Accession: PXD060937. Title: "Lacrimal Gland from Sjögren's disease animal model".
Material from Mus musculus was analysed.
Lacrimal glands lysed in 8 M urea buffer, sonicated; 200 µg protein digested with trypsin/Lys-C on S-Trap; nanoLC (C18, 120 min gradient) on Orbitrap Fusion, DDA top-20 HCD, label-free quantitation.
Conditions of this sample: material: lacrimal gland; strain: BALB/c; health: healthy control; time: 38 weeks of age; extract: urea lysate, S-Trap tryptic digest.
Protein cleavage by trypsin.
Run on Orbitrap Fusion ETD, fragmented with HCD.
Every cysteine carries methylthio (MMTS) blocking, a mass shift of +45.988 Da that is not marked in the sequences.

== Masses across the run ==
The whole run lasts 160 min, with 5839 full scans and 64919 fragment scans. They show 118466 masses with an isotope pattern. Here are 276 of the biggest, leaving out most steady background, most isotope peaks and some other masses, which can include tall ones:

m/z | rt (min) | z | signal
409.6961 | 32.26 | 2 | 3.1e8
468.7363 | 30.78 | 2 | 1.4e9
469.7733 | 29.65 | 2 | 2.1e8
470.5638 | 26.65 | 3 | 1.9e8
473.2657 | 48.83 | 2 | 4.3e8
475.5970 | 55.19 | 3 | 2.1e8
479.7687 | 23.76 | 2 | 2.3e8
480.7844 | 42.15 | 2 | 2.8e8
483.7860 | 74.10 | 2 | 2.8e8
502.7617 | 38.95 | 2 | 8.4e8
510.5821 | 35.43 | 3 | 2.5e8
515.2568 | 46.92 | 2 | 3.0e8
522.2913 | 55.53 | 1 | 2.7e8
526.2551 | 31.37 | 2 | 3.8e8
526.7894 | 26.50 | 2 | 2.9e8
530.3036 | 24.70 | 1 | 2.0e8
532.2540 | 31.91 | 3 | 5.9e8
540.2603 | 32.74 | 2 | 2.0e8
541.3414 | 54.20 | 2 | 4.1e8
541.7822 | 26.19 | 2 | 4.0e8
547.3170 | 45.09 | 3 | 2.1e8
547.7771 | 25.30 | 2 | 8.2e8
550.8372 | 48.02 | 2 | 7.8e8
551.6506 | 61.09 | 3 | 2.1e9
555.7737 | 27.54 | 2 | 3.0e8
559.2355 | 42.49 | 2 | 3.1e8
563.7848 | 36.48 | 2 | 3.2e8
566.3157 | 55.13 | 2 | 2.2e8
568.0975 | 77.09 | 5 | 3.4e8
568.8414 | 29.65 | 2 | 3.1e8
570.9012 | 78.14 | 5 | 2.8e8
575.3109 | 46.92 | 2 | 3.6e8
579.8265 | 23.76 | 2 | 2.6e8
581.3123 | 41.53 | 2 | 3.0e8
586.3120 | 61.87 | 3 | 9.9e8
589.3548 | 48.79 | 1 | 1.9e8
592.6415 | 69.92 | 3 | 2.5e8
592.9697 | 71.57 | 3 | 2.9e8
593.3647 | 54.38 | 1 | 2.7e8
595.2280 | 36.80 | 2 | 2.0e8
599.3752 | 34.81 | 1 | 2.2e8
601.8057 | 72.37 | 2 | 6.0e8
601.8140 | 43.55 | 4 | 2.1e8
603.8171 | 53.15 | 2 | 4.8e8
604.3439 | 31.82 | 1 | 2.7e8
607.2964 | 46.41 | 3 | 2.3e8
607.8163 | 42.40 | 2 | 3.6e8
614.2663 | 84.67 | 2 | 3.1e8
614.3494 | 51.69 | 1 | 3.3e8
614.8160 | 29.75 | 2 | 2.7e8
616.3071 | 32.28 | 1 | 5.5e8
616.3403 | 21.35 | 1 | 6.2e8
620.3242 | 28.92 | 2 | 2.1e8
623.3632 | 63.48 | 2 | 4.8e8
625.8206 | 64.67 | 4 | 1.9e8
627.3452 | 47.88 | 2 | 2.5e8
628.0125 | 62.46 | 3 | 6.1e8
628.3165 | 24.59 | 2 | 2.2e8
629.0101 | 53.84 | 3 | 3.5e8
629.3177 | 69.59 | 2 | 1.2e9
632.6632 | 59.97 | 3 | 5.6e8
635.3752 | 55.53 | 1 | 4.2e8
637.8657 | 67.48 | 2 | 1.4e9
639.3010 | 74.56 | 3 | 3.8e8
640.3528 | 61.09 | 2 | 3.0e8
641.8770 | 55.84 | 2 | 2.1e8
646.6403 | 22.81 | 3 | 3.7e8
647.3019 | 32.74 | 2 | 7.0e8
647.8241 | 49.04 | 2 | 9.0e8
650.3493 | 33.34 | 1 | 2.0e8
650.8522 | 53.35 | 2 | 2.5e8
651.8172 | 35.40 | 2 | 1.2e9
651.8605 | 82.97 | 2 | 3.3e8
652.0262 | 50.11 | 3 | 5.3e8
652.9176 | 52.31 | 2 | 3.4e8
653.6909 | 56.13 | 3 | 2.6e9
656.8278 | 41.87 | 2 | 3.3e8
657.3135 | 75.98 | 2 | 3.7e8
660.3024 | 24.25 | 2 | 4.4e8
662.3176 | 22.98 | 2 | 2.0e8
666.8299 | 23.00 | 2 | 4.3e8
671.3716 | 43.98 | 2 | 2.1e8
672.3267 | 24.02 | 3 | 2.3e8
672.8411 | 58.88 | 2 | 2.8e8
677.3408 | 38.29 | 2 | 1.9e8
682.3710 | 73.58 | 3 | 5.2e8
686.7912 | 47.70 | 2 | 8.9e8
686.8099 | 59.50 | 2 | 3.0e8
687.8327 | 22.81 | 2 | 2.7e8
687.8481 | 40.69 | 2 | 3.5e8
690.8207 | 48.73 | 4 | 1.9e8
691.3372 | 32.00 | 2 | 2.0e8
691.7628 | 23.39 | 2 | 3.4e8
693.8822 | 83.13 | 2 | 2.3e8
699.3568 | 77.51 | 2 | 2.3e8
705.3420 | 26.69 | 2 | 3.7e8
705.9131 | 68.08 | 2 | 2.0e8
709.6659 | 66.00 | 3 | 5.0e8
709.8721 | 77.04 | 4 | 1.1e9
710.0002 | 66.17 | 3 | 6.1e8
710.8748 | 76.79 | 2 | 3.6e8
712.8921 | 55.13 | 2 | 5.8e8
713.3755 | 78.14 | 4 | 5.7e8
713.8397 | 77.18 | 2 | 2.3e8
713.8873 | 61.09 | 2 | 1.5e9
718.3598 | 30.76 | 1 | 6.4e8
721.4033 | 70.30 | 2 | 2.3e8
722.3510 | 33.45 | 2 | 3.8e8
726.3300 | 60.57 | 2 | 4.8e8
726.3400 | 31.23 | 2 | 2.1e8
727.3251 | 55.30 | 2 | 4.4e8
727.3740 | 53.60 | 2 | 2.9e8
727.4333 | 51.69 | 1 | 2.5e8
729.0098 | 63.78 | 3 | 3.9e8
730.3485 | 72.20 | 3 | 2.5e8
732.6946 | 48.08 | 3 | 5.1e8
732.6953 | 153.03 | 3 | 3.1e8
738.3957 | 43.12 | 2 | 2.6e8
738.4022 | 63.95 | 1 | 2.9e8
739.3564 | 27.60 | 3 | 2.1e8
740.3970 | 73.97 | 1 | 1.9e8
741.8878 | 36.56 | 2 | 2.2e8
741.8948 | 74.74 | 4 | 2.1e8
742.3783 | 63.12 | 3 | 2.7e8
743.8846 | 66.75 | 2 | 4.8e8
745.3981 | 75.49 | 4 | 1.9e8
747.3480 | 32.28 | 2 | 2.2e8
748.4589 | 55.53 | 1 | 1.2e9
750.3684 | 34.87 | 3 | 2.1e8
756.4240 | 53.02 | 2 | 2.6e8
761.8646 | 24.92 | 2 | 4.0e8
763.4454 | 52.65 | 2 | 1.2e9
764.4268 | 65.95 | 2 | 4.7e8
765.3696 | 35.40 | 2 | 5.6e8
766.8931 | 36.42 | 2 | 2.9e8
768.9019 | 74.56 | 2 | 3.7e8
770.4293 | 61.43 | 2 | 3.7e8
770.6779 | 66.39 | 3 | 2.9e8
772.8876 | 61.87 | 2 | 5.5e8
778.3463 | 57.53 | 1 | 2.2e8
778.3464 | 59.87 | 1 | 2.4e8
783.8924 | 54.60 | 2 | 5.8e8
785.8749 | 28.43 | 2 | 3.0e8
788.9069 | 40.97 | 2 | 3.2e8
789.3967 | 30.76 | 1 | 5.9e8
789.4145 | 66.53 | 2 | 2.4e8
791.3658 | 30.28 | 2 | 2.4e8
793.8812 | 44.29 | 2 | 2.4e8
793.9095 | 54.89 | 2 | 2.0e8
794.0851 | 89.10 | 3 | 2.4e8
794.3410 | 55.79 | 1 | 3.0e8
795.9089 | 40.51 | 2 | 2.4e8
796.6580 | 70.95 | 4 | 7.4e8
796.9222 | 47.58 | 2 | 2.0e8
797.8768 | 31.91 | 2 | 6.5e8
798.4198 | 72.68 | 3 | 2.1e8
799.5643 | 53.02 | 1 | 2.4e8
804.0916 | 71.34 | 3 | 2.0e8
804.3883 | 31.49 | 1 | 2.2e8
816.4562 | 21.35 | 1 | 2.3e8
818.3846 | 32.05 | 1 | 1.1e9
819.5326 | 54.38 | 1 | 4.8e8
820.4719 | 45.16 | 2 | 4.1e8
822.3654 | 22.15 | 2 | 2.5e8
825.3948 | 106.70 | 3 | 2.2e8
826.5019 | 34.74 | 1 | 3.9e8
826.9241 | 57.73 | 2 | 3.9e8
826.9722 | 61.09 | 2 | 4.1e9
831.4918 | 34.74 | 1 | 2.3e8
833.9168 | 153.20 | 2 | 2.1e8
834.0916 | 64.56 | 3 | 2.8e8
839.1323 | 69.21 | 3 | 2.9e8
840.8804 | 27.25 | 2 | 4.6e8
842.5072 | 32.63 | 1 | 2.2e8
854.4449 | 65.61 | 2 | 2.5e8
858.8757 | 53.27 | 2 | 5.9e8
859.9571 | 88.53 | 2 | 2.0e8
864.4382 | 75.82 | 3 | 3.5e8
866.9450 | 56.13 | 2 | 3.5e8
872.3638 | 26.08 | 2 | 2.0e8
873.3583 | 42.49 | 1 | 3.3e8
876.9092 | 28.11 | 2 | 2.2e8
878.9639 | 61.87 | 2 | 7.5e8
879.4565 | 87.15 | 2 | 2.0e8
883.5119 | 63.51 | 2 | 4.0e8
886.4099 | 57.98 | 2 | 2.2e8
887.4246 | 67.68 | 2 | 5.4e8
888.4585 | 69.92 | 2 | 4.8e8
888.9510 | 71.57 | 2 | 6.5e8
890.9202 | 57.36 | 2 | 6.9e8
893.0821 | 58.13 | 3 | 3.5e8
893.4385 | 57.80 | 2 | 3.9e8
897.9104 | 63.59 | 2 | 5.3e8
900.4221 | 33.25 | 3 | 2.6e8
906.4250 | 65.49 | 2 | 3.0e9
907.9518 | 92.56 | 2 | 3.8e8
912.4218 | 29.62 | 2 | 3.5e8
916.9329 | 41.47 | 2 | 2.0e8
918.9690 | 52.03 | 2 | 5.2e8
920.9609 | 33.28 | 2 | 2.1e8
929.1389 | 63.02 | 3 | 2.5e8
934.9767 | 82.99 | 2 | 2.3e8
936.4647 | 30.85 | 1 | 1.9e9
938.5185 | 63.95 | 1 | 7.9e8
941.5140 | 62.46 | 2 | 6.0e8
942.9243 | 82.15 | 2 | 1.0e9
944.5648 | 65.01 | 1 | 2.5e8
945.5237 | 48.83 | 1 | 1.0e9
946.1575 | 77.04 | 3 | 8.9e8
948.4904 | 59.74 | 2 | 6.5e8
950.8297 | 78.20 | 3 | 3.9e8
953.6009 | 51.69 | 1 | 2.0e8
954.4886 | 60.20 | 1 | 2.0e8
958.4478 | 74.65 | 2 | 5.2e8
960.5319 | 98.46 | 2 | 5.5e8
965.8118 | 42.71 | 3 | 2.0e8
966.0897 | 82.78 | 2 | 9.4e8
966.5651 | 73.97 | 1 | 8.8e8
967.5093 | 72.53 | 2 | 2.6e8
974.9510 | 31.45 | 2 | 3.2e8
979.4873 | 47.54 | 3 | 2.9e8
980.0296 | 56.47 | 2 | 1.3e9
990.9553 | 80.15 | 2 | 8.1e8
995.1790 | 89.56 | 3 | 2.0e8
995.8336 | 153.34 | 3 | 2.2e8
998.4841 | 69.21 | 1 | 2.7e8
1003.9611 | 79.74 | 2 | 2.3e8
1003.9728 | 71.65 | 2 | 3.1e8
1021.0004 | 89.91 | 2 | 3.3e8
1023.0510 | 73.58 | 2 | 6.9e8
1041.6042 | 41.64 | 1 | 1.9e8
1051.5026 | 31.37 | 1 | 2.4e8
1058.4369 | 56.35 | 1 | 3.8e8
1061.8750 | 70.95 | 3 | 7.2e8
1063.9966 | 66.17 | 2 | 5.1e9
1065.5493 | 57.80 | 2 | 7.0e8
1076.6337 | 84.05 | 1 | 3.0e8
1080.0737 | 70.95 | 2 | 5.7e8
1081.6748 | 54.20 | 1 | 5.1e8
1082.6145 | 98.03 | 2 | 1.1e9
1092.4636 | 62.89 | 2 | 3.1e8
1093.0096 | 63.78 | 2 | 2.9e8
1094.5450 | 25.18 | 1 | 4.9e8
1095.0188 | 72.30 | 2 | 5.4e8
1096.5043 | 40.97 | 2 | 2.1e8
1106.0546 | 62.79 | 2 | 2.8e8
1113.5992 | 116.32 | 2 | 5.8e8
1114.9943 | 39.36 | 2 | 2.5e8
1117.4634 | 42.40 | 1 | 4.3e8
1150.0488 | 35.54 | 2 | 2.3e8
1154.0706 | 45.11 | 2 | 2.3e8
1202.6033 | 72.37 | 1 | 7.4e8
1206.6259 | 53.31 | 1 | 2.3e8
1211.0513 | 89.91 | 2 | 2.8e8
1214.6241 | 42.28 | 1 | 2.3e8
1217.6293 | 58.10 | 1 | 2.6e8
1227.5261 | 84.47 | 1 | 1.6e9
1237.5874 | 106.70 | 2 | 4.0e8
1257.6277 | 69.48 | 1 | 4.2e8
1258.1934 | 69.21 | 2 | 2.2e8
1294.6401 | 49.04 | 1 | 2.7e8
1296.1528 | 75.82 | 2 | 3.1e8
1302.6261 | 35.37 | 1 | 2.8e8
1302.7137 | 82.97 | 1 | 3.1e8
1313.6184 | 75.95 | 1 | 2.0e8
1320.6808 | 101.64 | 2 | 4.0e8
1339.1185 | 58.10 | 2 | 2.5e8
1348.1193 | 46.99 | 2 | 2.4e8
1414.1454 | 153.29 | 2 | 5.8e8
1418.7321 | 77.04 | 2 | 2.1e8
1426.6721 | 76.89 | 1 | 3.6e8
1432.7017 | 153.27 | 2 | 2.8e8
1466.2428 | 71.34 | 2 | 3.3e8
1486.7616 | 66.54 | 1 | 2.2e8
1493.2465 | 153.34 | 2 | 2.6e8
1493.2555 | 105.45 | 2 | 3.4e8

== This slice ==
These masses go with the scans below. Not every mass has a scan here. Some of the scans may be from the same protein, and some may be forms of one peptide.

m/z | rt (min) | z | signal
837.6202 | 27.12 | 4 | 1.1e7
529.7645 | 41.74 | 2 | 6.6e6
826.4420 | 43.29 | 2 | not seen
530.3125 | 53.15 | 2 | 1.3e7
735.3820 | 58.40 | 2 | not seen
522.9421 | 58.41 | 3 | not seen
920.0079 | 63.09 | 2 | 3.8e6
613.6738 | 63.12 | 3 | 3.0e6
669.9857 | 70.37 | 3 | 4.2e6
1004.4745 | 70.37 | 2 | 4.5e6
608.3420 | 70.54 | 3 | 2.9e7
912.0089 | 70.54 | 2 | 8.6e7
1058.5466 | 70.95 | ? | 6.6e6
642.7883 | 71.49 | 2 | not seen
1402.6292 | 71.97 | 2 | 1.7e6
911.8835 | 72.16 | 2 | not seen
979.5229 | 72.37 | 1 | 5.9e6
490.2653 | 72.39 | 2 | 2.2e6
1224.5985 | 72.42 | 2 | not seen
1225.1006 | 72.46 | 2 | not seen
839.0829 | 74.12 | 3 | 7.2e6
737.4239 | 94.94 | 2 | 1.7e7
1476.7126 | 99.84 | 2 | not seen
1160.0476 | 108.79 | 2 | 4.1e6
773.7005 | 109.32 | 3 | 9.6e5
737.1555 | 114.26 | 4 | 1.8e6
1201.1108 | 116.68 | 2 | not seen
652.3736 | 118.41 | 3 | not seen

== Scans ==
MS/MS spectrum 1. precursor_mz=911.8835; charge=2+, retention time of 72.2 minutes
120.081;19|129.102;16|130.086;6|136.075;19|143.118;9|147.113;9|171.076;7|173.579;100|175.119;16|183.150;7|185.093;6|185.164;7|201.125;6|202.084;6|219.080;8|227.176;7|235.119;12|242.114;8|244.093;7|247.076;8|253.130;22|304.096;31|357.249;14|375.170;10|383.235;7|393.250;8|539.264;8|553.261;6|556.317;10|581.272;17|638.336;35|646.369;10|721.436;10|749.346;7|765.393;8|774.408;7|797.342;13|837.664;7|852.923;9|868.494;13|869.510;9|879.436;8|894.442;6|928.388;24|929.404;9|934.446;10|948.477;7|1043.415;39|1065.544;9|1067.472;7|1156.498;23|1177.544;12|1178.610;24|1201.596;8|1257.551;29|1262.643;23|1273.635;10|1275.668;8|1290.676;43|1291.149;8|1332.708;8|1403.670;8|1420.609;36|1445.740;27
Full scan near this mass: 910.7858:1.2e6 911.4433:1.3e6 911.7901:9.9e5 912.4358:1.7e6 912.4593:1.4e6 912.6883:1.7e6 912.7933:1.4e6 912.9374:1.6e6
Peaks accounted for: y1 +R 175.119, y4 +ENY 581.272, y6 +TD 797.342, y7 +M 928.388, y8 +D 1043.415, y9 +L 1156.498, y10 +T 1257.551, y11 +Y 1420.609, b2 +DM 247.076, b3 +G 304.096, a2 219.080, imm Y 136.075
Call: DMGVYTLDMTDENYR (confidence 0.99)
Protein: Cell adhesion molecule CEACAM1 (Ceacam1, P31809)

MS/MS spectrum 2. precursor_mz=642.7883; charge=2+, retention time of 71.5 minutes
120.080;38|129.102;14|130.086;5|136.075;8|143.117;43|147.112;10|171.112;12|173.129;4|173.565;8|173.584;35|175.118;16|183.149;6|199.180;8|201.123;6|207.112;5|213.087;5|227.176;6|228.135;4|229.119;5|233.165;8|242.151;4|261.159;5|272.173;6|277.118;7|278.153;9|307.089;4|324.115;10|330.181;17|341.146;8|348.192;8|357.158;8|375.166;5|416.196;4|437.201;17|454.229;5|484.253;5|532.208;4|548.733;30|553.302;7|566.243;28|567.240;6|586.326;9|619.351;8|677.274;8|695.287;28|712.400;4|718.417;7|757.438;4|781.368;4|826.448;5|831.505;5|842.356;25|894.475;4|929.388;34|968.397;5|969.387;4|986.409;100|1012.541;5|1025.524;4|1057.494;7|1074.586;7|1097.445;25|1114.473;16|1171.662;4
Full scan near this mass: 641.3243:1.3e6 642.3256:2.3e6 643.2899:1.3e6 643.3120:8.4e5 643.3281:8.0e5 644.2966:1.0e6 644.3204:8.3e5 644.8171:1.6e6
Peaks accounted for: y1 +R 175.118, y2 +C 324.115, y3 +L 437.201, y4 +E 566.243, y5 +E 695.287, y6 +F 842.356, y7 +S 929.388, y8 +G 986.409, y9 +Q 1114.473, b2 +GL 171.112, y2-NH3 307.089, y5-H2O 677.274, y8-H2O 968.397, y8-NH3 969.387, y9-NH3 1097.445, y9-H2O^2+ 548.733, a2 143.117, int(LQ) 242.151, int(FE) 277.118, imm F 120.080
Call: GLQGSFEELCR (confidence 0.99)
Protein: Long-chain-fatty-acid--CoA ligase 1 (Acsl1, P41216)

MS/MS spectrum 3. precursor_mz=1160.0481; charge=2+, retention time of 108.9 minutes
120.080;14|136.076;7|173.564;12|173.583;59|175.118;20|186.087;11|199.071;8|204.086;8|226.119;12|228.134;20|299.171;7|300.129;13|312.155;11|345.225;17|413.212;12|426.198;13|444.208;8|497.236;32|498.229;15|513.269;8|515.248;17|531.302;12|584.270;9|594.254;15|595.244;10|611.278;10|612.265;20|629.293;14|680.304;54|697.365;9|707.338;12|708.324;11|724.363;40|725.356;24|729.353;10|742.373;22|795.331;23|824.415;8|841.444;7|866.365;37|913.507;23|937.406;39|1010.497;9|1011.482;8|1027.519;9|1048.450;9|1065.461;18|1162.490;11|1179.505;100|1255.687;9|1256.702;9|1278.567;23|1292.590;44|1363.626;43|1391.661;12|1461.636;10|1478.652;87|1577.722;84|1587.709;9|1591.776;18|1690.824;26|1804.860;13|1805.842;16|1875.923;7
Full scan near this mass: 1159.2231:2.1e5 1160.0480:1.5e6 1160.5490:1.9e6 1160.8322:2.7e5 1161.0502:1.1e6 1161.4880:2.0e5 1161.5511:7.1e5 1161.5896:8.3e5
Peaks accounted for: y1 +R 175.118, y3 +GI 345.225, y4 +W 531.302, y5 +C 680.304, y6 +D 795.331, y7 +A 866.365, y8 +A 937.406, y9 +Q 1065.461, y10 +N 1179.505, y11 +I 1292.590, y12 +A 1363.626, y13 +D 1478.652, y14 +V 1577.722, y15 +I 1690.824, y16 +N 1804.860, b4 444.208, b5 +A 515.248, b6 +N 629.293, b7 +I 742.373, b8 +V 841.444, b10 +DA 1027.519, y9-NH3 1048.450, y10-NH3 1162.490, y13-NH3 1461.636, b2-H2O 199.071, b3-H2O 312.155, b4-H2O 426.198, b5-H2O 497.236, b6-H2O 611.278, b6-NH3 612.265, b7-H2O 724.363, b7-NH3 725.356, b8-NH3 824.415, int(NA) 186.087, int(LN) 228.134, int(LNA) 299.171, int(NAN) 300.129, int(LNAN) 413.212
Call: ESLNANIVDAINQAADCWGIR (confidence 0.99)
Protein: Stomatin-like protein 2, mitochondrial (Stoml2, Q99JB2)

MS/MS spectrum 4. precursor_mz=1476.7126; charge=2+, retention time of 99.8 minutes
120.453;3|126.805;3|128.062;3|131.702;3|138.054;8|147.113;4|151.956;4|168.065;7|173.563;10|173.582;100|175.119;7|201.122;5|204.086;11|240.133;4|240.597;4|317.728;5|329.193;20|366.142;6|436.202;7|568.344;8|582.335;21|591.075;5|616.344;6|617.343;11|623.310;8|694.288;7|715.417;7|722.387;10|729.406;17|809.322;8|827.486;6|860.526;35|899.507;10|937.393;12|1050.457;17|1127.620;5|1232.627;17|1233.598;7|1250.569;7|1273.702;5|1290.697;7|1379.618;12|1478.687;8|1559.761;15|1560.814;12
Peaks accounted for: y1 +R 175.119, y3 +PG 329.193, y6 +PGV 582.335, y7 +F 729.406, y9 +GI 899.507, y11 +LD 1127.620, y12 +Y 1290.697
Call: AEEMGNPDASYNLGVLYLDGIFPGVPGR picked at isotope +1 (confidence 0.85); alternatively something unlisted (confidence 0.15)
Protein: Protein sel-1 homolog 3 (Sel1l3, Q80TS8)

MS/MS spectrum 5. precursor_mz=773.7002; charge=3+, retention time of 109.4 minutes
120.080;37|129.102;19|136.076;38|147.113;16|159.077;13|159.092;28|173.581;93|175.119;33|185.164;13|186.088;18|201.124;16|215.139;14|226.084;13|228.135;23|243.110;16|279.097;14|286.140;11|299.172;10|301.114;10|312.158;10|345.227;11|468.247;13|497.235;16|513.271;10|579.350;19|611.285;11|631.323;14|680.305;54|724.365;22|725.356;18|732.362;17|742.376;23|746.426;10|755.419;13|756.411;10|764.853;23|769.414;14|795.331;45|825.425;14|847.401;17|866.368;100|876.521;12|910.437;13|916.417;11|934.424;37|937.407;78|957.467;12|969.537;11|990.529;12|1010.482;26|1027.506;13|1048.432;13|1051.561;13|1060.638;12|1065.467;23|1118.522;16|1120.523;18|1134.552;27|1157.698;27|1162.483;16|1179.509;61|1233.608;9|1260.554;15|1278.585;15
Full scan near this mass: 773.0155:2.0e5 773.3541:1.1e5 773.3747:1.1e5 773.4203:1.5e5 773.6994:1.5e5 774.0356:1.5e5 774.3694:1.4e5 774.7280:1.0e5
Same neutral mass as scan 3, at another charge. The peaks in common include scan 3's y1, y3, y5, y6, y7, y8, y9 and y10.
Peaks accounted for: y1 +R 175.119, y3 +GI 345.227, y5 +CW 680.305, y6 +D 795.331, y7 +A 866.368, y8 +A 937.407, y9 +Q 1065.467, y10 +N 1179.509, b7 742.376, b10 +VDA 1027.506, y9-NH3 1048.432, y10-NH3 1162.483, b3-H2O 312.158, b5-H2O 497.235, b6-H2O 611.285, b7-H2O 724.365, b7-NH3 725.356, b10-NH3 1010.482, int(NA) 186.088, int(SL) 201.124, int(LN) 228.135, int(NQ) 243.110, int(VDA) 286.140, int(LNA) 299.172, imm W 159.092
Call: ESLNANIVDAINQAADCWGIR (confidence 0.99)
Protein: Stomatin-like protein 2, mitochondrial (Stoml2, Q99JB2)

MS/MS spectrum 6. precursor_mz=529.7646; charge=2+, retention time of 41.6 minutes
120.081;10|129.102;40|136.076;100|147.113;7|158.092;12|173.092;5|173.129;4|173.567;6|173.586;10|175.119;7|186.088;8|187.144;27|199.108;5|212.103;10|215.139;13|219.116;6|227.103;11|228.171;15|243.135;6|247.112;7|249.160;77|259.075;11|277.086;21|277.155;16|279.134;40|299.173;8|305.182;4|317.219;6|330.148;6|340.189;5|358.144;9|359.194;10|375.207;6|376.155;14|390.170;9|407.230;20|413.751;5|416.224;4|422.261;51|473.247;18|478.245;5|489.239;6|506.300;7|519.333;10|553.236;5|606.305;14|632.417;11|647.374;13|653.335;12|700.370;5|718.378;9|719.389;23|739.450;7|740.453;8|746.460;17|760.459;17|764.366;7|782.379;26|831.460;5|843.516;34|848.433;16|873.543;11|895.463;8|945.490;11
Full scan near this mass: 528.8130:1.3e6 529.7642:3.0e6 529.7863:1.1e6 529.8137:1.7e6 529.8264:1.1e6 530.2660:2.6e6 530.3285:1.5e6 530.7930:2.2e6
Peaks accounted for: y2 +PY 279.134, y3 +K 407.230, y4 +V 506.300, y5 +M[+15.9949] 653.335, y6 +E 782.379, y7 +L 895.463, b2 +YL 277.155, b4 +EM[+15.9949] 553.236, y6-CH4SO 718.378, y6-H2O 764.366, y7-CH4SO 831.460, b4-CH4SO 489.239, a2 249.160, int(EM[+15.9949]V-H2O) 358.144, int(M[+15.9949]VK) 375.207, int(EM[+15.9949]V) 376.155, int(LEM[+15.9949]) 390.170, imm Y 136.076
Call: YLEM[+15.9949]VKPY (confidence 0.99)
Protein: Secretoglobin, family 2A, member 2 (Scgb2a2, J3KMP9)

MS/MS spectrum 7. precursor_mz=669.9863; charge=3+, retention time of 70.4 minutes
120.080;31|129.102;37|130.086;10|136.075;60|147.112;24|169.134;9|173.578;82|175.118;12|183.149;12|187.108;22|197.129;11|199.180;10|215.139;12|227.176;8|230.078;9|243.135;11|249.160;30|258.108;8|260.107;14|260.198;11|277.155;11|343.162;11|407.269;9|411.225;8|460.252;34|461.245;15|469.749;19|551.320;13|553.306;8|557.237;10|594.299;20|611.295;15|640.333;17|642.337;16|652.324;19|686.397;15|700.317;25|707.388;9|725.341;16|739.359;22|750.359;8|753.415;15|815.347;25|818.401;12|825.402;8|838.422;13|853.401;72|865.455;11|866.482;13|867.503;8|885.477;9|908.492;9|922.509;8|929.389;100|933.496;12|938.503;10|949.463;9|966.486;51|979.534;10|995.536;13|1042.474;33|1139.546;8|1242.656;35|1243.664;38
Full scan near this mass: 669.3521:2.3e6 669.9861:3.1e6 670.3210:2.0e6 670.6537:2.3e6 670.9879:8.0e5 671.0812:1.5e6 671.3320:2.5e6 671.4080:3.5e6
Peaks accounted for: y1 +K 147.112, y2 +I 260.198, y3 +F 407.269, y5 +SG 551.320, y6 +C 700.317, y7 +D 815.347, y8 +N 929.389, y9 +I 1042.474, b3 +GAM 260.107, b6 +ITH 611.295, b7 +Q 739.359, b8 +N 853.401, b9 +I 966.486, y1-H2O 129.102, y1-NH3 130.086, b9-NH3 949.463, a8 825.402, imm F 120.080
Call: GAMITHQNIINDCSGFIK (confidence 0.99)
Protein: Long-chain-fatty-acid--CoA ligase 1 (Acsl1, P41216)
Likely also present: DVQELLTQYTK (2+, m/z 669.35): b3 343.162, y3 411.225, y5 640.333, y6 753.415

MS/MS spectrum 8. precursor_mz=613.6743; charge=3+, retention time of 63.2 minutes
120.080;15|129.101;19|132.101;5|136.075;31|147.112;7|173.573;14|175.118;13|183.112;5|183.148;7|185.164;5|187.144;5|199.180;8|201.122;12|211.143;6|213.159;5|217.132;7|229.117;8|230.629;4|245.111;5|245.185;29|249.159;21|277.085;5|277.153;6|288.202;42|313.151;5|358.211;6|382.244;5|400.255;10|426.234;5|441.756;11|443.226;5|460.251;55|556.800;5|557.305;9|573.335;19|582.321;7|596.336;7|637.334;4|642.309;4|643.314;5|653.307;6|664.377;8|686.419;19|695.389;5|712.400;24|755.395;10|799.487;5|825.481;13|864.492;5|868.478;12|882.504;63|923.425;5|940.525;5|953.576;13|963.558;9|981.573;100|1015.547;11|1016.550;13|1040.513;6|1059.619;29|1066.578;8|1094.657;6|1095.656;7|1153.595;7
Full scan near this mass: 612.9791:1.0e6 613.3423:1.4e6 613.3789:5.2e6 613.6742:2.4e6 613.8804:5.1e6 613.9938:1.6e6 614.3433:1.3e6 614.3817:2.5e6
Peaks accounted for: y1 +R 175.118, y4 +PST 460.251, y4^2+ 230.629, y5 +L 573.335, y6 +L 686.419, y7^2+ +I 400.255, y9 +PY 1059.619, b2 +YL 277.153, b8 1040.513, b9 +I 1153.595, y4-NH3 443.226, a2 249.159, imm Y 136.075
Call: YLEM[+15.9949]VKPYILLPSTR (confidence 0.99)
Protein: Secretoglobin, family 2A, member 2 (Scgb2a2, J3KMP9)

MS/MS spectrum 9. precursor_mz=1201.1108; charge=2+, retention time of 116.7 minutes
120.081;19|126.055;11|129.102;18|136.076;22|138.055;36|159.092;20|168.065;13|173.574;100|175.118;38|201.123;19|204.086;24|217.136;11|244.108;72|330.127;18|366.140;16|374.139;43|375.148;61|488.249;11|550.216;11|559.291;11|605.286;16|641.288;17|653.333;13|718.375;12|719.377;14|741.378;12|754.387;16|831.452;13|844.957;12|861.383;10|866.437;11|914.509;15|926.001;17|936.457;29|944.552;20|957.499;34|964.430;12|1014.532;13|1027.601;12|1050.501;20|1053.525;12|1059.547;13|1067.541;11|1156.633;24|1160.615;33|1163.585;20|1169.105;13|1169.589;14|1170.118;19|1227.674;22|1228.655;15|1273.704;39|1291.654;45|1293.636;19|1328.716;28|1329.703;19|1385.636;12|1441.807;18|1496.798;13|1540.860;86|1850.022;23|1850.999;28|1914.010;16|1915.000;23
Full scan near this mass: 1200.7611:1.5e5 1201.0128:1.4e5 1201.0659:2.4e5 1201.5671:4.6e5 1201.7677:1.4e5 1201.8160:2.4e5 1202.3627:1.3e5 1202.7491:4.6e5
Peaks accounted for: y1 +R 175.118, y5 605.286, y6 +L 718.375, y7 +L 831.452, y8 +I 944.552, y9 +D 1059.547, y10 +T 1160.615, y11 +I 1273.704, y14 +PGL 1540.860, y17 +PEM[+15.9949] 1914.010, y17^2+ 957.499, b2 +GW 244.108, b3 +M 375.148, y20-H2O^2+ 1163.585, parent-CH4SO^2+ 1169.105, int(PEM[+15.9949]) 374.139, imm W 159.092, y17 isotope 1915.000
Call: GWMLPEM[+15.9949]PGLITDILLSLDDR (confidence 0.99)
Protein: Methanethiol oxidase (Selenbp1, P17563) (or a close relative)

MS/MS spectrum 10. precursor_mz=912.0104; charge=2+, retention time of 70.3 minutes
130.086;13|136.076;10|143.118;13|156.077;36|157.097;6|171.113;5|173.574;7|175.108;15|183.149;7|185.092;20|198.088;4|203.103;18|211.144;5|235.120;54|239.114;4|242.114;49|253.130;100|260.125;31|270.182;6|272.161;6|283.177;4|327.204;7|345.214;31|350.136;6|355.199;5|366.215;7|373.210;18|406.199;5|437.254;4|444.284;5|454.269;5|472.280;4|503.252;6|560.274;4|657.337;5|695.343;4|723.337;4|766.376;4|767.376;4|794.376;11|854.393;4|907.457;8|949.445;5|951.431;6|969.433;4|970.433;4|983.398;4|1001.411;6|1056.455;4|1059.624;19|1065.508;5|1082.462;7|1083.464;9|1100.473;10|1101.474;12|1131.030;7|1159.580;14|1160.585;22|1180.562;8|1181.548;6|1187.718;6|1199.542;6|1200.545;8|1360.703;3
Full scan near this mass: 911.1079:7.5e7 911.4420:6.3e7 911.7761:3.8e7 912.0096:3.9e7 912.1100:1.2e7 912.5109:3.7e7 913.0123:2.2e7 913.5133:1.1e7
Peaks accounted for: y9 1059.624, y10 +K 1187.718, b3 +YLE 406.199, imm Y 136.076
Call: YLEMVKPYILLPSTR (confidence 0.60); alternatively something unlisted (confidence 0.40)
Protein: Secretoglobin, family 2A, member 2 (Scgb2a2, J3KMP9), if the peptide is right

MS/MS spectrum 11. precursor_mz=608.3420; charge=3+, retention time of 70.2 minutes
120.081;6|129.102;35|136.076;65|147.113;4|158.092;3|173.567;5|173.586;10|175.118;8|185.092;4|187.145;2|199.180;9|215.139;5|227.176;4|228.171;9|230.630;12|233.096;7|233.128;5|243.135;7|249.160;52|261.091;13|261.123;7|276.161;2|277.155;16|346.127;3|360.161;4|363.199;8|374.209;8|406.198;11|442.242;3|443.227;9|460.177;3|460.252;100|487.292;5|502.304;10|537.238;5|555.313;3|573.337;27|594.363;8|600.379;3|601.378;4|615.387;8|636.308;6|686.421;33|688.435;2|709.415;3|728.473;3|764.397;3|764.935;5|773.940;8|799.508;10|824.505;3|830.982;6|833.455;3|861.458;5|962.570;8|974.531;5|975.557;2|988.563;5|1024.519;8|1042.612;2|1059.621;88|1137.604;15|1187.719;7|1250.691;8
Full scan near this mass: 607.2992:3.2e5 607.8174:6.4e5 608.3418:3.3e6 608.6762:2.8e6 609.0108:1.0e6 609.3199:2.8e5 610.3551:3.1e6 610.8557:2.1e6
Against scan 8, this peptide measures about 16.00 Da lighter. Recurring here: scan 8's b2, y1, y4, y4^2+, y5, y6 and y9. Shifted by that mass: that scan's b8 to 1024.519, b9 to 1137.604.
Peaks accounted for: y1 +R 175.118, y3 +ST 363.199, y4 +P 460.252, y4^2+ 230.630, y5 +L 573.337, y6 +L 686.421, y7 +I 799.508, y8 +Y 962.570, y9 +P 1059.621, y10 +K 1187.719, y10^2+ 594.363, y12^2+ +MV 709.415, y13^2+ +E 773.940, b2 +YL 277.155, b3 +E 406.198, b4 +M 537.238, b5 +V 636.308, b6 +K 764.397, b7 +P 861.458, b8 +Y 1024.519, b9 +I 1137.604, b10 +L 1250.691, y1-NH3 158.092, y4-H2O 442.242, y4-NH3 443.227, y13-H2O^2+ 764.935, a2 249.160, a7 833.455, int(PS) 185.092, int(IL-CO) 199.180, int(LE-CO) 215.139, int(IL) 227.176, int(VK) 228.171, int(EM-CO) 233.096, int(PY-CO) 233.128, int(LE) 243.135, int(EM) 261.091, int(PY) 261.123, int(EMV) 360.161, int(PYI) 374.209, int(PYIL) 487.292, int(KPYI) 502.304, int(PYILL) 600.379, imm Y 136.076
Call: YLEMVKPYILLPSTR (confidence 0.99)
Protein: Secretoglobin, family 2A, member 2 (Scgb2a2, J3KMP9)

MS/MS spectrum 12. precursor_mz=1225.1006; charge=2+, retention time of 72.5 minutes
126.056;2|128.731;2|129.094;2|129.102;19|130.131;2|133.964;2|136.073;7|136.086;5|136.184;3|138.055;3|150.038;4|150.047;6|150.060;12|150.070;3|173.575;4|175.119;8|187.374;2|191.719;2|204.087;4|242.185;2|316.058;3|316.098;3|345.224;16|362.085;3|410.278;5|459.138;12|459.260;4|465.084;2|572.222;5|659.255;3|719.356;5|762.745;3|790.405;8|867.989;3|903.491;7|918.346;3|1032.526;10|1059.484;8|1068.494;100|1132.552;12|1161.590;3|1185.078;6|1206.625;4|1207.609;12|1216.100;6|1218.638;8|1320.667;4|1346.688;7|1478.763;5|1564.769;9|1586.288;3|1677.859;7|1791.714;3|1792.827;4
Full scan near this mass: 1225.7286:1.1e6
Peaks accounted for: y1 +R 175.119, y3 +GI 345.224, y8 790.405, y9 +I 903.491, y10 +E 1032.526, y12 +SV 1218.638, y13 +Q 1346.688, y15 +SM 1564.769, y16 +L 1677.859, y20^2+ 1068.494, y21^2+ +K 1132.552, b4 410.278, y20-H2O^2+ 1059.484, parent-NH3^2+ 1216.100, int(LK) 242.185, int(PCD) 362.085, int(PPCD) 459.138, int(PPCDL) 572.222, int(PPCDLS) 659.255
Call: ALKPPCDLSMQSVEIAGTTDGIR picked at isotope +1 (confidence 0.99)
Protein: Long-chain-fatty-acid--CoA ligase 1 (Acsl1, P41216)

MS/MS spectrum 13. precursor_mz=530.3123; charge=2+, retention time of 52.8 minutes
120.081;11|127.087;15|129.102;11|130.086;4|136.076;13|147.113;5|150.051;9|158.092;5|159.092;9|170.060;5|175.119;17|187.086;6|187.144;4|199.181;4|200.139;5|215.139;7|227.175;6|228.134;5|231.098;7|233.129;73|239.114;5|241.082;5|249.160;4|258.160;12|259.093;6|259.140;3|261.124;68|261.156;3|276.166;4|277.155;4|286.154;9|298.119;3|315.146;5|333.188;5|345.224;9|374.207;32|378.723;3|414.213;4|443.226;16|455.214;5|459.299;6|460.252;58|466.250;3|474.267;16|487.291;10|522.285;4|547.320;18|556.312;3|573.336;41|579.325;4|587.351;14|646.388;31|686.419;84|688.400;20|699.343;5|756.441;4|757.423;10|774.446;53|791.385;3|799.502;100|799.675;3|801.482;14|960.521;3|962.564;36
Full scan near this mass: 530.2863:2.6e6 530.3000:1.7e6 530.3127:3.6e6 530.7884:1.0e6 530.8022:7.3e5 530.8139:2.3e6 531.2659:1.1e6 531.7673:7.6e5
Compared with scan 11, the neutral mass is about 763.39 Da lighter. Shared peaks include that scan's y1, y4, y5, y6, y7 and y8. Shifted by that mass: that scan's b8 to 261.124 (b2 here), b9 to 374.207 (b3 here), b10 to 487.291 (b4 here).
Peaks accounted for: y1 +R 175.119, y2 +T 276.166, y4 +PS 460.252, y5 +L 573.336, y6 +L 686.419, y7 +I 799.502, y8 +Y 962.564, b2 +PY 261.124, b3 +I 374.207, b4 +L 487.291, y1-NH3 158.092, y2-NH3 259.140, y4-NH3 443.226, y5-NH3 556.312, a2 233.129, a4 459.299, int(IL-CO) 199.181, int(IL) 227.175, int(YI-CO) 249.160, int(YI) 277.155, imm Y 136.076
Call: PYILLPSTR (confidence 0.99)
Protein: Secretoglobin, family 2A, member 2 (Scgb2a2, J3KMP9)

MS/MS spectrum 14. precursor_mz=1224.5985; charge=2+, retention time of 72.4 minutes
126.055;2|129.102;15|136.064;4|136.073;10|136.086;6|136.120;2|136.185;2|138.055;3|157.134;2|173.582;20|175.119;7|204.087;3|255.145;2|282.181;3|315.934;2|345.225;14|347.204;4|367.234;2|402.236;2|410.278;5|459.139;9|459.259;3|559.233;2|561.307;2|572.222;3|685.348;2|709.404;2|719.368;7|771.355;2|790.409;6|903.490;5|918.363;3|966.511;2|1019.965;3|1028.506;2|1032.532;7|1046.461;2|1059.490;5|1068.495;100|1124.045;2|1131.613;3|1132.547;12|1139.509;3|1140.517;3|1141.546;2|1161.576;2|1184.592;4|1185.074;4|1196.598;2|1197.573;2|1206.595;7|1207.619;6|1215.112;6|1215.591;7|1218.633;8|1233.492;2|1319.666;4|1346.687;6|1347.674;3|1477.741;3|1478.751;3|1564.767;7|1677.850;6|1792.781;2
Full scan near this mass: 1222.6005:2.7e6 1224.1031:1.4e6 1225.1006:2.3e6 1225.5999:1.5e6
Peaks accounted for: y1 +R 175.119, y3 +GI 345.225, y5 +TD 561.307, y7 +GT 719.368, y8 +A 790.409, y9 +I 903.490, y10 +E 1032.532, y11 +V 1131.613, y12 +S 1218.633, y13 +Q 1346.687, y14 +M 1477.741, y15 +S 1564.767, y16 +L 1677.850, y19^2+ +PCD 1019.965, y20^2+ +P 1068.495, y21^2+ +K 1132.547, b4 410.278, b7 +PCD 771.355, y20-H2O^2+ 1059.490, y21-NH3^2+ 1124.045, a2 157.134, parent-H2O^2+ 1215.591, int(PPCD) 459.139, int(PPCDL) 572.222, y14 isotope 1478.751
Call: ALKPPCDLSMQSVEIAGTTDGIR (confidence 0.99)
Protein: Long-chain-fatty-acid--CoA ligase 1 (Acsl1, P41216)

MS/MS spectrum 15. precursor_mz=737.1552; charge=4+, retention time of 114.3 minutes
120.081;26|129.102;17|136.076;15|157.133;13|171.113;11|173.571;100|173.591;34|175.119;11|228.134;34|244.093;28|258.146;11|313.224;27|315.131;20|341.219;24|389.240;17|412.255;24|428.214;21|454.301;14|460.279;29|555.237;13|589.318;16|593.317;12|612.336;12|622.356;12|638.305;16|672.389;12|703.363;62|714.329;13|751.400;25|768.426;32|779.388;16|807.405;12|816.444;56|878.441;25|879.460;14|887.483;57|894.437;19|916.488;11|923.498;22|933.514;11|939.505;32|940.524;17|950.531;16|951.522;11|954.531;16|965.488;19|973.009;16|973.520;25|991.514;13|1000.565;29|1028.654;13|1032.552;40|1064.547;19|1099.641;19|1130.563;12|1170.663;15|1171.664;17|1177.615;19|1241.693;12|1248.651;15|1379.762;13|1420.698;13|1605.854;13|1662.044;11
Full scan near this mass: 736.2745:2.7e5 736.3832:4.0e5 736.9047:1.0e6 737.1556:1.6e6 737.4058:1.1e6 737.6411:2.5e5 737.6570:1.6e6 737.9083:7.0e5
Peaks accounted for: no ion series assigned
Call: unassigned
Part of the spectrum fits: IGGILANELSVDEAALHAAVIAINEAIEK (4+, m/z 736.91): b2 171.113, b3 228.134, b4 341.219, y3 389.240, b5 454.301, y4 460.279, y5 589.318, y6 703.363, b8 768.426, y7 816.444, y8 887.483, y9 1000.565, y10 1099.641

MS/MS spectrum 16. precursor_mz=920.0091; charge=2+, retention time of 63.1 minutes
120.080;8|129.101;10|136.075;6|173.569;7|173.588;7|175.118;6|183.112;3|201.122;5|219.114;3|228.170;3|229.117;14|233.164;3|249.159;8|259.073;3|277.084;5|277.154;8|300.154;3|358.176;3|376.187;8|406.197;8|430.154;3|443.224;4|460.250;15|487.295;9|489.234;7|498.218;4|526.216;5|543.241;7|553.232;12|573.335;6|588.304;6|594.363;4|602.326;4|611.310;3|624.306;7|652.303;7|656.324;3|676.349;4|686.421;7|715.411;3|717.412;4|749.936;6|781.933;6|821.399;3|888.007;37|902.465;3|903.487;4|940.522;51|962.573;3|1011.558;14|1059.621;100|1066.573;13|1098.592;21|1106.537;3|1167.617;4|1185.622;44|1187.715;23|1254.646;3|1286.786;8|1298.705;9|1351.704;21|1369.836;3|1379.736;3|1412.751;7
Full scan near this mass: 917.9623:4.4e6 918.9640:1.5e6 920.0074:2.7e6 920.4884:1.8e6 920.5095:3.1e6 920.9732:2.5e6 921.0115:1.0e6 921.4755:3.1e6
Same neutral mass as scan 8, in a different charge state and at about the same time. Recurring here: that scan's b2, y1, y4, y5, y6 and y9.
Peaks accounted for: y1 +R 175.118, y4 +PST 460.250, y5 +L 573.335, y6 +L 686.421, y8 +YI 962.573, y9 +P 1059.621, y10 +K 1187.715, y10^2+ 594.363, y11 +V 1286.786, y12^2+ +M[+15.9949] 717.412, y13^2+ +E 781.933, b2 +YL 277.154, b3 +E 406.197, b4 +M[+15.9949] 553.232, b5 +V 652.303, y4-NH3 443.224, y13-CH4SO^2+ 749.936, b4-CH4SO 489.234, b5-CH4SO 588.304, a2 249.159, a5 624.306, parent-CH4SO^2+ 888.007, int(PYIL) 487.295, imm Y 136.075
Call: YLEM[+15.9949]VKPYILLPSTR (confidence 0.99)
Protein: Secretoglobin, family 2A, member 2 (Scgb2a2, J3KMP9)
Likely also present: IDAENLSSAPQLDQALR (2+, m/z 920.97): b2 229.117, b3 300.154, b5 543.241, y5 602.326, b6 656.324, y6 715.411, y8 940.522, y9 1011.558, y10 1098.592, y11 1185.622, y12 1298.705, y13 1412.751

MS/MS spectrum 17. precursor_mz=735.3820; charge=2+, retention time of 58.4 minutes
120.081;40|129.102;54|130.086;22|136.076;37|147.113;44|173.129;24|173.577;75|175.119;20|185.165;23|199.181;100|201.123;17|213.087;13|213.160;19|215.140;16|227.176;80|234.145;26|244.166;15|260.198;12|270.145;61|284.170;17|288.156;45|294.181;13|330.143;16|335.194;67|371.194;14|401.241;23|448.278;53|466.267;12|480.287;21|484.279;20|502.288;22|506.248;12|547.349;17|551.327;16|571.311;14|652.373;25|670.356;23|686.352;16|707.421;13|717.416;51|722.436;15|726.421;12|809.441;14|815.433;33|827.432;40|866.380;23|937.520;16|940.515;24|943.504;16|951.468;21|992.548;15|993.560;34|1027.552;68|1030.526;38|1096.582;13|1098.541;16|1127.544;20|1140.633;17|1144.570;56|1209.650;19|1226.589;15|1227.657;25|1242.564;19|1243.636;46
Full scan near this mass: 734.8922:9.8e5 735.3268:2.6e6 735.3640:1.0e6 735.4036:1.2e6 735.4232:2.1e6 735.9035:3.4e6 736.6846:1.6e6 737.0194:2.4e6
Peaks accounted for: y1 +K 147.113, y2 +H 284.170, y7 827.432, y8 +L 940.515, y9 +S 1027.552, y10 +L 1140.633, y11 +S 1227.657, b4 330.143, y1-H2O 129.102, y1-NH3 130.086, y11-H2O 1209.650
Call: GGQSLSLSLDDLHK (confidence 0.99)
Protein: Sulfite oxidase, mitochondrial (Suox, Q8R086)

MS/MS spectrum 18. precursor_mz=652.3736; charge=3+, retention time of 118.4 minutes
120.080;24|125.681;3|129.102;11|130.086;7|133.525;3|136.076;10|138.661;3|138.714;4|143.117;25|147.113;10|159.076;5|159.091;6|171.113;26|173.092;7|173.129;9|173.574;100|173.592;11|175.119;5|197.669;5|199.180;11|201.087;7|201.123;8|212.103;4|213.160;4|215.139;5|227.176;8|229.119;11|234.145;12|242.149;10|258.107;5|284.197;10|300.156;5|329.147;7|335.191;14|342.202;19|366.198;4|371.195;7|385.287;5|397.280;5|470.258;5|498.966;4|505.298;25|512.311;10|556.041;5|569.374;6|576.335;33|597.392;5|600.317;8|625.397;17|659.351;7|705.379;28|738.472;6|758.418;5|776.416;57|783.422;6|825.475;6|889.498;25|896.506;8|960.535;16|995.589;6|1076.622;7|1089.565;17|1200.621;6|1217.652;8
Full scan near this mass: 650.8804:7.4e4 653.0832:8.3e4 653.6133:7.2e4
Peaks accounted for: y1 +K 147.113, y2 +S 234.145, y3 +T 335.191, y5 +GL 505.298, y6 +A 576.335, y7 +E 705.379, y8 +A 776.416, y9 +L 889.498, y10 +A 960.535, y11 +E 1089.565, y12 +Q 1217.652, b2 +AV 171.113, b3 +I 284.197, b4 +L 397.280, b5 +D 512.311, b6 +L 625.397, b7 +L 738.472, b9 +QE 995.589, y1-H2O 129.102, y1-NH3 130.086, y12-NH3 1200.621, y12-H2O^2+ 600.317, a2 143.117, int(EA-CO) 173.092, int(IL-CO) 199.180, int(EA) 201.087, int(LD-CO) 201.123, int(VI) 213.160, int(LT) 215.139, int(IL) 227.176, int(LD) 229.119, int(LQ) 242.149, int(QE) 258.107, int(QEA) 329.147, int(ILD) 342.202, int(LQE) 371.195, int(DLLQ) 470.258
Call: AVILDLLQEALAEAGLTSK (confidence 0.99)
Protein: tRNA N6-adenosine threonylcarbamoyltransferase (Osgep, Q8BWU5)

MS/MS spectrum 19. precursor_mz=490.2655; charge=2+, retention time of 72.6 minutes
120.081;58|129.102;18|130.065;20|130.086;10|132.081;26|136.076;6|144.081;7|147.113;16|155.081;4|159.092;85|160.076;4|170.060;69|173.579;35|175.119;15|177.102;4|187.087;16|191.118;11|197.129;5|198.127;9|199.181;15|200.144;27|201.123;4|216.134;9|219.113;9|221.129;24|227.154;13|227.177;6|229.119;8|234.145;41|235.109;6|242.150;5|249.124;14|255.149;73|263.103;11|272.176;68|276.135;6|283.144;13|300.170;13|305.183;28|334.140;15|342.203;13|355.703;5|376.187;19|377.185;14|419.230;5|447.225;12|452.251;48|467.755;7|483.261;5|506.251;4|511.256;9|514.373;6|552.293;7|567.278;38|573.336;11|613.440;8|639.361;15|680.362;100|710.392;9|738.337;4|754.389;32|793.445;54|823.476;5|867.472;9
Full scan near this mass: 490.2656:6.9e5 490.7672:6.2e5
Peaks accounted for: y1 +K 147.113, y2 +S 234.145, y3 +A 305.183, y4 +F 452.251, y5 +D 567.278, y6 +L 680.362, y7 +L 793.445, b2 +WL 300.170, y1-H2O 129.102, y1-NH3 130.086, y2-H2O 216.134, a2 272.176, int(FA-CO) 191.118, int(LL-CO) 199.181, int(LD-CO) 201.123, int(FA) 219.113, int(LL) 227.177, int(LD) 229.119, int(DF-CO) 235.109, int(DF) 263.103, int(DFA) 334.140, int(LLD) 342.203, int(LDF) 376.187, int(LDFA) 447.225, imm F 120.081, imm W 159.092
Call: WLLDFASK (confidence 0.99)
Protein: Long-chain-fatty-acid--CoA ligase 1 (Acsl1, P41216)

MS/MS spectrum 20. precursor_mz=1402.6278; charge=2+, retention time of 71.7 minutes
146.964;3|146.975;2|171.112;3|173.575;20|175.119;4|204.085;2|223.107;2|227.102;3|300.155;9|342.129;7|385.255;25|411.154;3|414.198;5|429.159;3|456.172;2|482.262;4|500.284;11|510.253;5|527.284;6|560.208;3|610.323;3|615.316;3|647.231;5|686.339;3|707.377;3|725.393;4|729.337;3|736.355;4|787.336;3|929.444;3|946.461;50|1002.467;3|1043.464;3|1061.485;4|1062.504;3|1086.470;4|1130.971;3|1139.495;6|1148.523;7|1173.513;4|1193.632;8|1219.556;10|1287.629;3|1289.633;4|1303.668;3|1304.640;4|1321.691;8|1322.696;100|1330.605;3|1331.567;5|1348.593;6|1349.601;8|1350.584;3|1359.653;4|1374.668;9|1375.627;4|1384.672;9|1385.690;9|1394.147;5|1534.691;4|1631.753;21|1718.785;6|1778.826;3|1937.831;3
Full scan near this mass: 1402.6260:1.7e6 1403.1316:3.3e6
Peaks accounted for: y1 +R 175.119, y3 +PI 385.255, y4 +D 500.284, y5 +D 615.316, y6 +A 686.339, y8 +PY 946.461, y9 +D 1061.485, y10 +S 1148.523, y11 +A 1219.556, y12 +E 1348.593, y14 +SV 1534.691, y15 +P 1631.753, y16 +S 1718.785, y21^2+ 1139.495, b2 +IG 171.112, b3 +E 300.155, b5 +LN 527.284, b10 1086.470, b11 +S 1173.513, y8-NH3 929.444, y9-H2O 1043.464, y12-H2O 1330.605, y12-NH3 1331.567, y21-NH3^2+ 1130.971, b5-NH3 510.253, b7-NH3 736.355, b19-H2O 1937.831, int(PE) 227.102, int(PED) 342.129, int(GELN) 414.198, int(PEDS) 429.159, int(NPED) 456.172, int(PEDSMS) 647.231, y12 isotope 1349.601
Call: IGELNPEDSMSPSVEASDPYADDPIR (confidence 0.99)
Protein: Sulfite oxidase, mitochondrial (Suox, Q8R086)

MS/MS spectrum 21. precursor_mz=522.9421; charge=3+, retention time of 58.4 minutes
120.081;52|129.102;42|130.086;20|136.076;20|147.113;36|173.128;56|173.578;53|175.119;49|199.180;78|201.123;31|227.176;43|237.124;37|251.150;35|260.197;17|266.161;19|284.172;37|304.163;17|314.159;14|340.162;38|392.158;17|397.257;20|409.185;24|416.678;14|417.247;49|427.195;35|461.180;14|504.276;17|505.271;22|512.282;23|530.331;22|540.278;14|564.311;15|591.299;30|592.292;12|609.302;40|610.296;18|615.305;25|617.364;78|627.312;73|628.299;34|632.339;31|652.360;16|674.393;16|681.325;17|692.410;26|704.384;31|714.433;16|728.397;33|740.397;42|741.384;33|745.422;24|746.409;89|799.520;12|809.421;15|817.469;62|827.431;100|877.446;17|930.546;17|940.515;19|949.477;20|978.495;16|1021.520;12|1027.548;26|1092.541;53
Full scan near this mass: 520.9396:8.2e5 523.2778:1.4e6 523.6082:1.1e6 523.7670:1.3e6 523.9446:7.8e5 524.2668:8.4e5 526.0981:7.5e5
Relative to scan 17, the neutral mass is about 97.06 Da heavier. Shared peaks include that scan's y1, y2 and y9. Moved by the same mass: that scan's b4 to 427.195 (b5 here).
Peaks accounted for: y1 +K 147.113, y2 +H 284.172, y3 +L 397.257, y4 +D 512.282, y5^2+ +D 314.159, y9 1027.548, b4 340.162, b5 +S 427.195, b6 +L 540.278, b7 +S 627.312, b8 +L 740.397, b9 +S 827.431, b10 +L 940.515, y1-H2O 129.102, y1-NH3 130.086, y2-H2O 266.161, y9-H2O^2+ 505.271, b5-H2O 409.185, b7-H2O 609.302, b9-H2O 809.421
Call: PGGQSLSLSLDDLHK (confidence 0.99)
Protein: Sulfite oxidase, mitochondrial (Suox, Q8R086)

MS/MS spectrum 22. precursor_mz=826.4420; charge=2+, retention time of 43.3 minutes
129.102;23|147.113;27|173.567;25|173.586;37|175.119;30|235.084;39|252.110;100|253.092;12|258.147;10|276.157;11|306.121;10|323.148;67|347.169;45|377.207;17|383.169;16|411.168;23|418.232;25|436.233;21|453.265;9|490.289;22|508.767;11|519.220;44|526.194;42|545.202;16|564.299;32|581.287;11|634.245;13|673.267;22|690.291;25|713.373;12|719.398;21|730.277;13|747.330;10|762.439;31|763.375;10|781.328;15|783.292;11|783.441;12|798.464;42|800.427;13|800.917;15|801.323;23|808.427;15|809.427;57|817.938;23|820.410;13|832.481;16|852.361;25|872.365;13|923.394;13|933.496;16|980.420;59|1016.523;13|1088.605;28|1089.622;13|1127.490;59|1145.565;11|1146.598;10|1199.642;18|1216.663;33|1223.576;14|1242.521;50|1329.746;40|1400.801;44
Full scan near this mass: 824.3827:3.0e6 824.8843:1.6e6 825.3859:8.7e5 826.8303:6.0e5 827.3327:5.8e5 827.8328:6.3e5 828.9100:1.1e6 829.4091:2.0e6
Peaks accounted for: y1 +K 147.113, y2 +E 276.157, y3 +T 377.207, y4 +L 490.289, y6 +TQ 719.398, y7 +L 832.481, y9 +QQ 1088.605, y10 +Q 1216.663, y11 +L 1329.746, b2 +NH 252.110, b3 +A 323.148, b4 +L 436.233, b5 +Q 564.299, b7 +QQ 820.410, b8 +L 933.496, y1-H2O 129.102, y2-H2O 258.147, y10-NH3 1199.642, b2-NH3 235.084, b3-NH3 306.121, b9-H2O 1016.523, b9-H2O^2+ 508.767, b10-NH3 1145.565, parent-NH3^2+ 817.938
Call: NHALQQQLTQLTEK (confidence 0.99)
Protein: Early endosome antigen 1 (Eea1, Q8BL66)

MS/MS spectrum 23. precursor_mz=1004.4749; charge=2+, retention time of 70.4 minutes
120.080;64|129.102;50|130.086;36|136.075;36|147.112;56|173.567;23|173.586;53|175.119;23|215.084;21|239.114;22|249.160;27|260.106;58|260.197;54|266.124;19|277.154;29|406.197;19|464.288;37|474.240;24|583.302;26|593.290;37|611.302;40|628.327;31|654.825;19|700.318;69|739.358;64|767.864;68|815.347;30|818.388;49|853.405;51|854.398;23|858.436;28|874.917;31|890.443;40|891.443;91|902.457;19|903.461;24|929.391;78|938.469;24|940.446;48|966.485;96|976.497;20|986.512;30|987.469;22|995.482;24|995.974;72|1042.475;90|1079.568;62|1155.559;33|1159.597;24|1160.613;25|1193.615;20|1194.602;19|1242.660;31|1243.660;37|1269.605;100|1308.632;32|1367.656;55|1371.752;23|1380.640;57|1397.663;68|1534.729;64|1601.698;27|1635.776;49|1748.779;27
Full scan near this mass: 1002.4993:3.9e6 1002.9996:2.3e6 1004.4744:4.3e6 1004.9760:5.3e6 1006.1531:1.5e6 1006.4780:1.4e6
The same neutral mass as scan 7, at another charge and at about the same time. Recurring here: that scan's b8, b9, y1, y2, y6, y7, y8 and y9.
Peaks accounted for: y1 +K 147.112, y2 +I 260.197, y4 +GF 464.288, y6 +CS 700.318, y7 +D 815.347, y8 +N 929.391, y9 +I 1042.475, y10 +I 1155.559, y11 +N 1269.605, y12 +Q 1397.663, y13 +H 1534.729, y13^2+ 767.864, y14 +T 1635.776, y14^2+ 818.388, y16^2+ +MI 940.446, b3 +GAM 260.106, b5 +IT 474.240, b6 +H 611.302, b7 +Q 739.358, b8 +N 853.405, b9 +I 966.485, b10 +I 1079.568, b11 +N 1193.615, b12 +D 1308.632, b12^2+ 654.825, b15 +CSG 1601.698, b16 +F 1748.779, y1-H2O 129.102, y1-NH3 130.086, y12-NH3 1380.640, b6-H2O 593.290, a6 583.302, parent-H2O^2+ 995.482, parent-NH3^2+ 995.974, int(TH) 239.114, int(HQ) 266.124, imm F 120.080
Call: GAMITHQNIINDCSGFIK (confidence 0.99)
Protein: Long-chain-fatty-acid--CoA ligase 1 (Acsl1, P41216)

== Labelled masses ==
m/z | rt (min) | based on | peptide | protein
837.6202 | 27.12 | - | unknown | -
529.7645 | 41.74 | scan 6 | YLEM[+15.9949]VKPY | Scgb2a2
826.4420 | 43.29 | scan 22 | NHALQQQLTQLTEK | Eea1
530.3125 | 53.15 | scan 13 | PYILLPSTR | Scgb2a2
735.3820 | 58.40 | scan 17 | GGQSLSLSLDDLHK | Suox
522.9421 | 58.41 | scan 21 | PGGQSLSLSLDDLHK | Suox
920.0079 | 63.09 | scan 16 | YLEM[+15.9949]VKPYILLPSTR | Scgb2a2
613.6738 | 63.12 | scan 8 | YLEM[+15.9949]VKPYILLPSTR | Scgb2a2
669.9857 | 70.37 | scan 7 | GAMITHQNIINDCSGFIK | Acsl1
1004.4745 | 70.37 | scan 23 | GAMITHQNIINDCSGFIK | Acsl1
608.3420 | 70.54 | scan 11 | YLEMVKPYILLPSTR | Scgb2a2
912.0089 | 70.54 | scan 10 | YLEMVKPYILLPSTR (uncertain) | Scgb2a2, if the peptide is right
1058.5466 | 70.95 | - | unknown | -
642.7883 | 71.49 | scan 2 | GLQGSFEELCR | Acsl1
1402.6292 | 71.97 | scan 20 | IGELNPEDSMSPSVEASDPYADDPIR | Suox
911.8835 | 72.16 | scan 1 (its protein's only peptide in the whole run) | DMGVYTLDMTDENYR | Ceacam1 (rests on one peptide)
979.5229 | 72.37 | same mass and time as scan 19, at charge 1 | WLLDFASK | Acsl1
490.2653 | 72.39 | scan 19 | WLLDFASK | Acsl1
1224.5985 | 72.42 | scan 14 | ALKPPCDLSMQSVEIAGTTDGIR | Acsl1
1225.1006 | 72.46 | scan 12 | ALKPPCDLSMQSVEIAGTTDGIR picked at isotope +1 | Acsl1
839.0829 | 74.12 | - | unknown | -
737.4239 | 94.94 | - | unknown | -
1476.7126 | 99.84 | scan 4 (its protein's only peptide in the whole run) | AEEMGNPDASYNLGVLYLDGIFPGVPGR picked at isotope +1 | Sel1l3 (rests on one peptide)
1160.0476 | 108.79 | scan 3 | ESLNANIVDAINQAADCWGIR | Stoml2
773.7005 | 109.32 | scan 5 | ESLNANIVDAINQAADCWGIR | Stoml2
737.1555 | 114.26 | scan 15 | unknown | -
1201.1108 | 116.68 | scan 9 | GWMLPEM[+15.9949]PGLITDILLSLDDR | Selenbp1 (or a close relative)
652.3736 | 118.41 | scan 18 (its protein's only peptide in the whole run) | AVILDLLQEALAEAGLTSK | Osgep (rests on one peptide)

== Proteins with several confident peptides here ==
- Scans 2, 7, 12, 14, 19 and 23: 4 peptides of Long-chain-fatty-acid--CoA ligase 1 (Acsl1, P41216). These scans cover residues 50-72, 286-303, 389-396 and 617-627 of its 699 residues.
- Scans 6, 8, 11, 13 and 16: 3 peptides of Secretoglobin, family 2A, member 2 (Scgb2a2, J3KMP9). These scans cover residues 44-58 of its 96 residues. Scan 10 may belong here too.
- Scans 17, 20 and 21: 3 peptides of Sulfite oxidase, mitochondrial (Suox, Q8R086). These scans cover residues 158-183 and 239-253 of its 546 residues.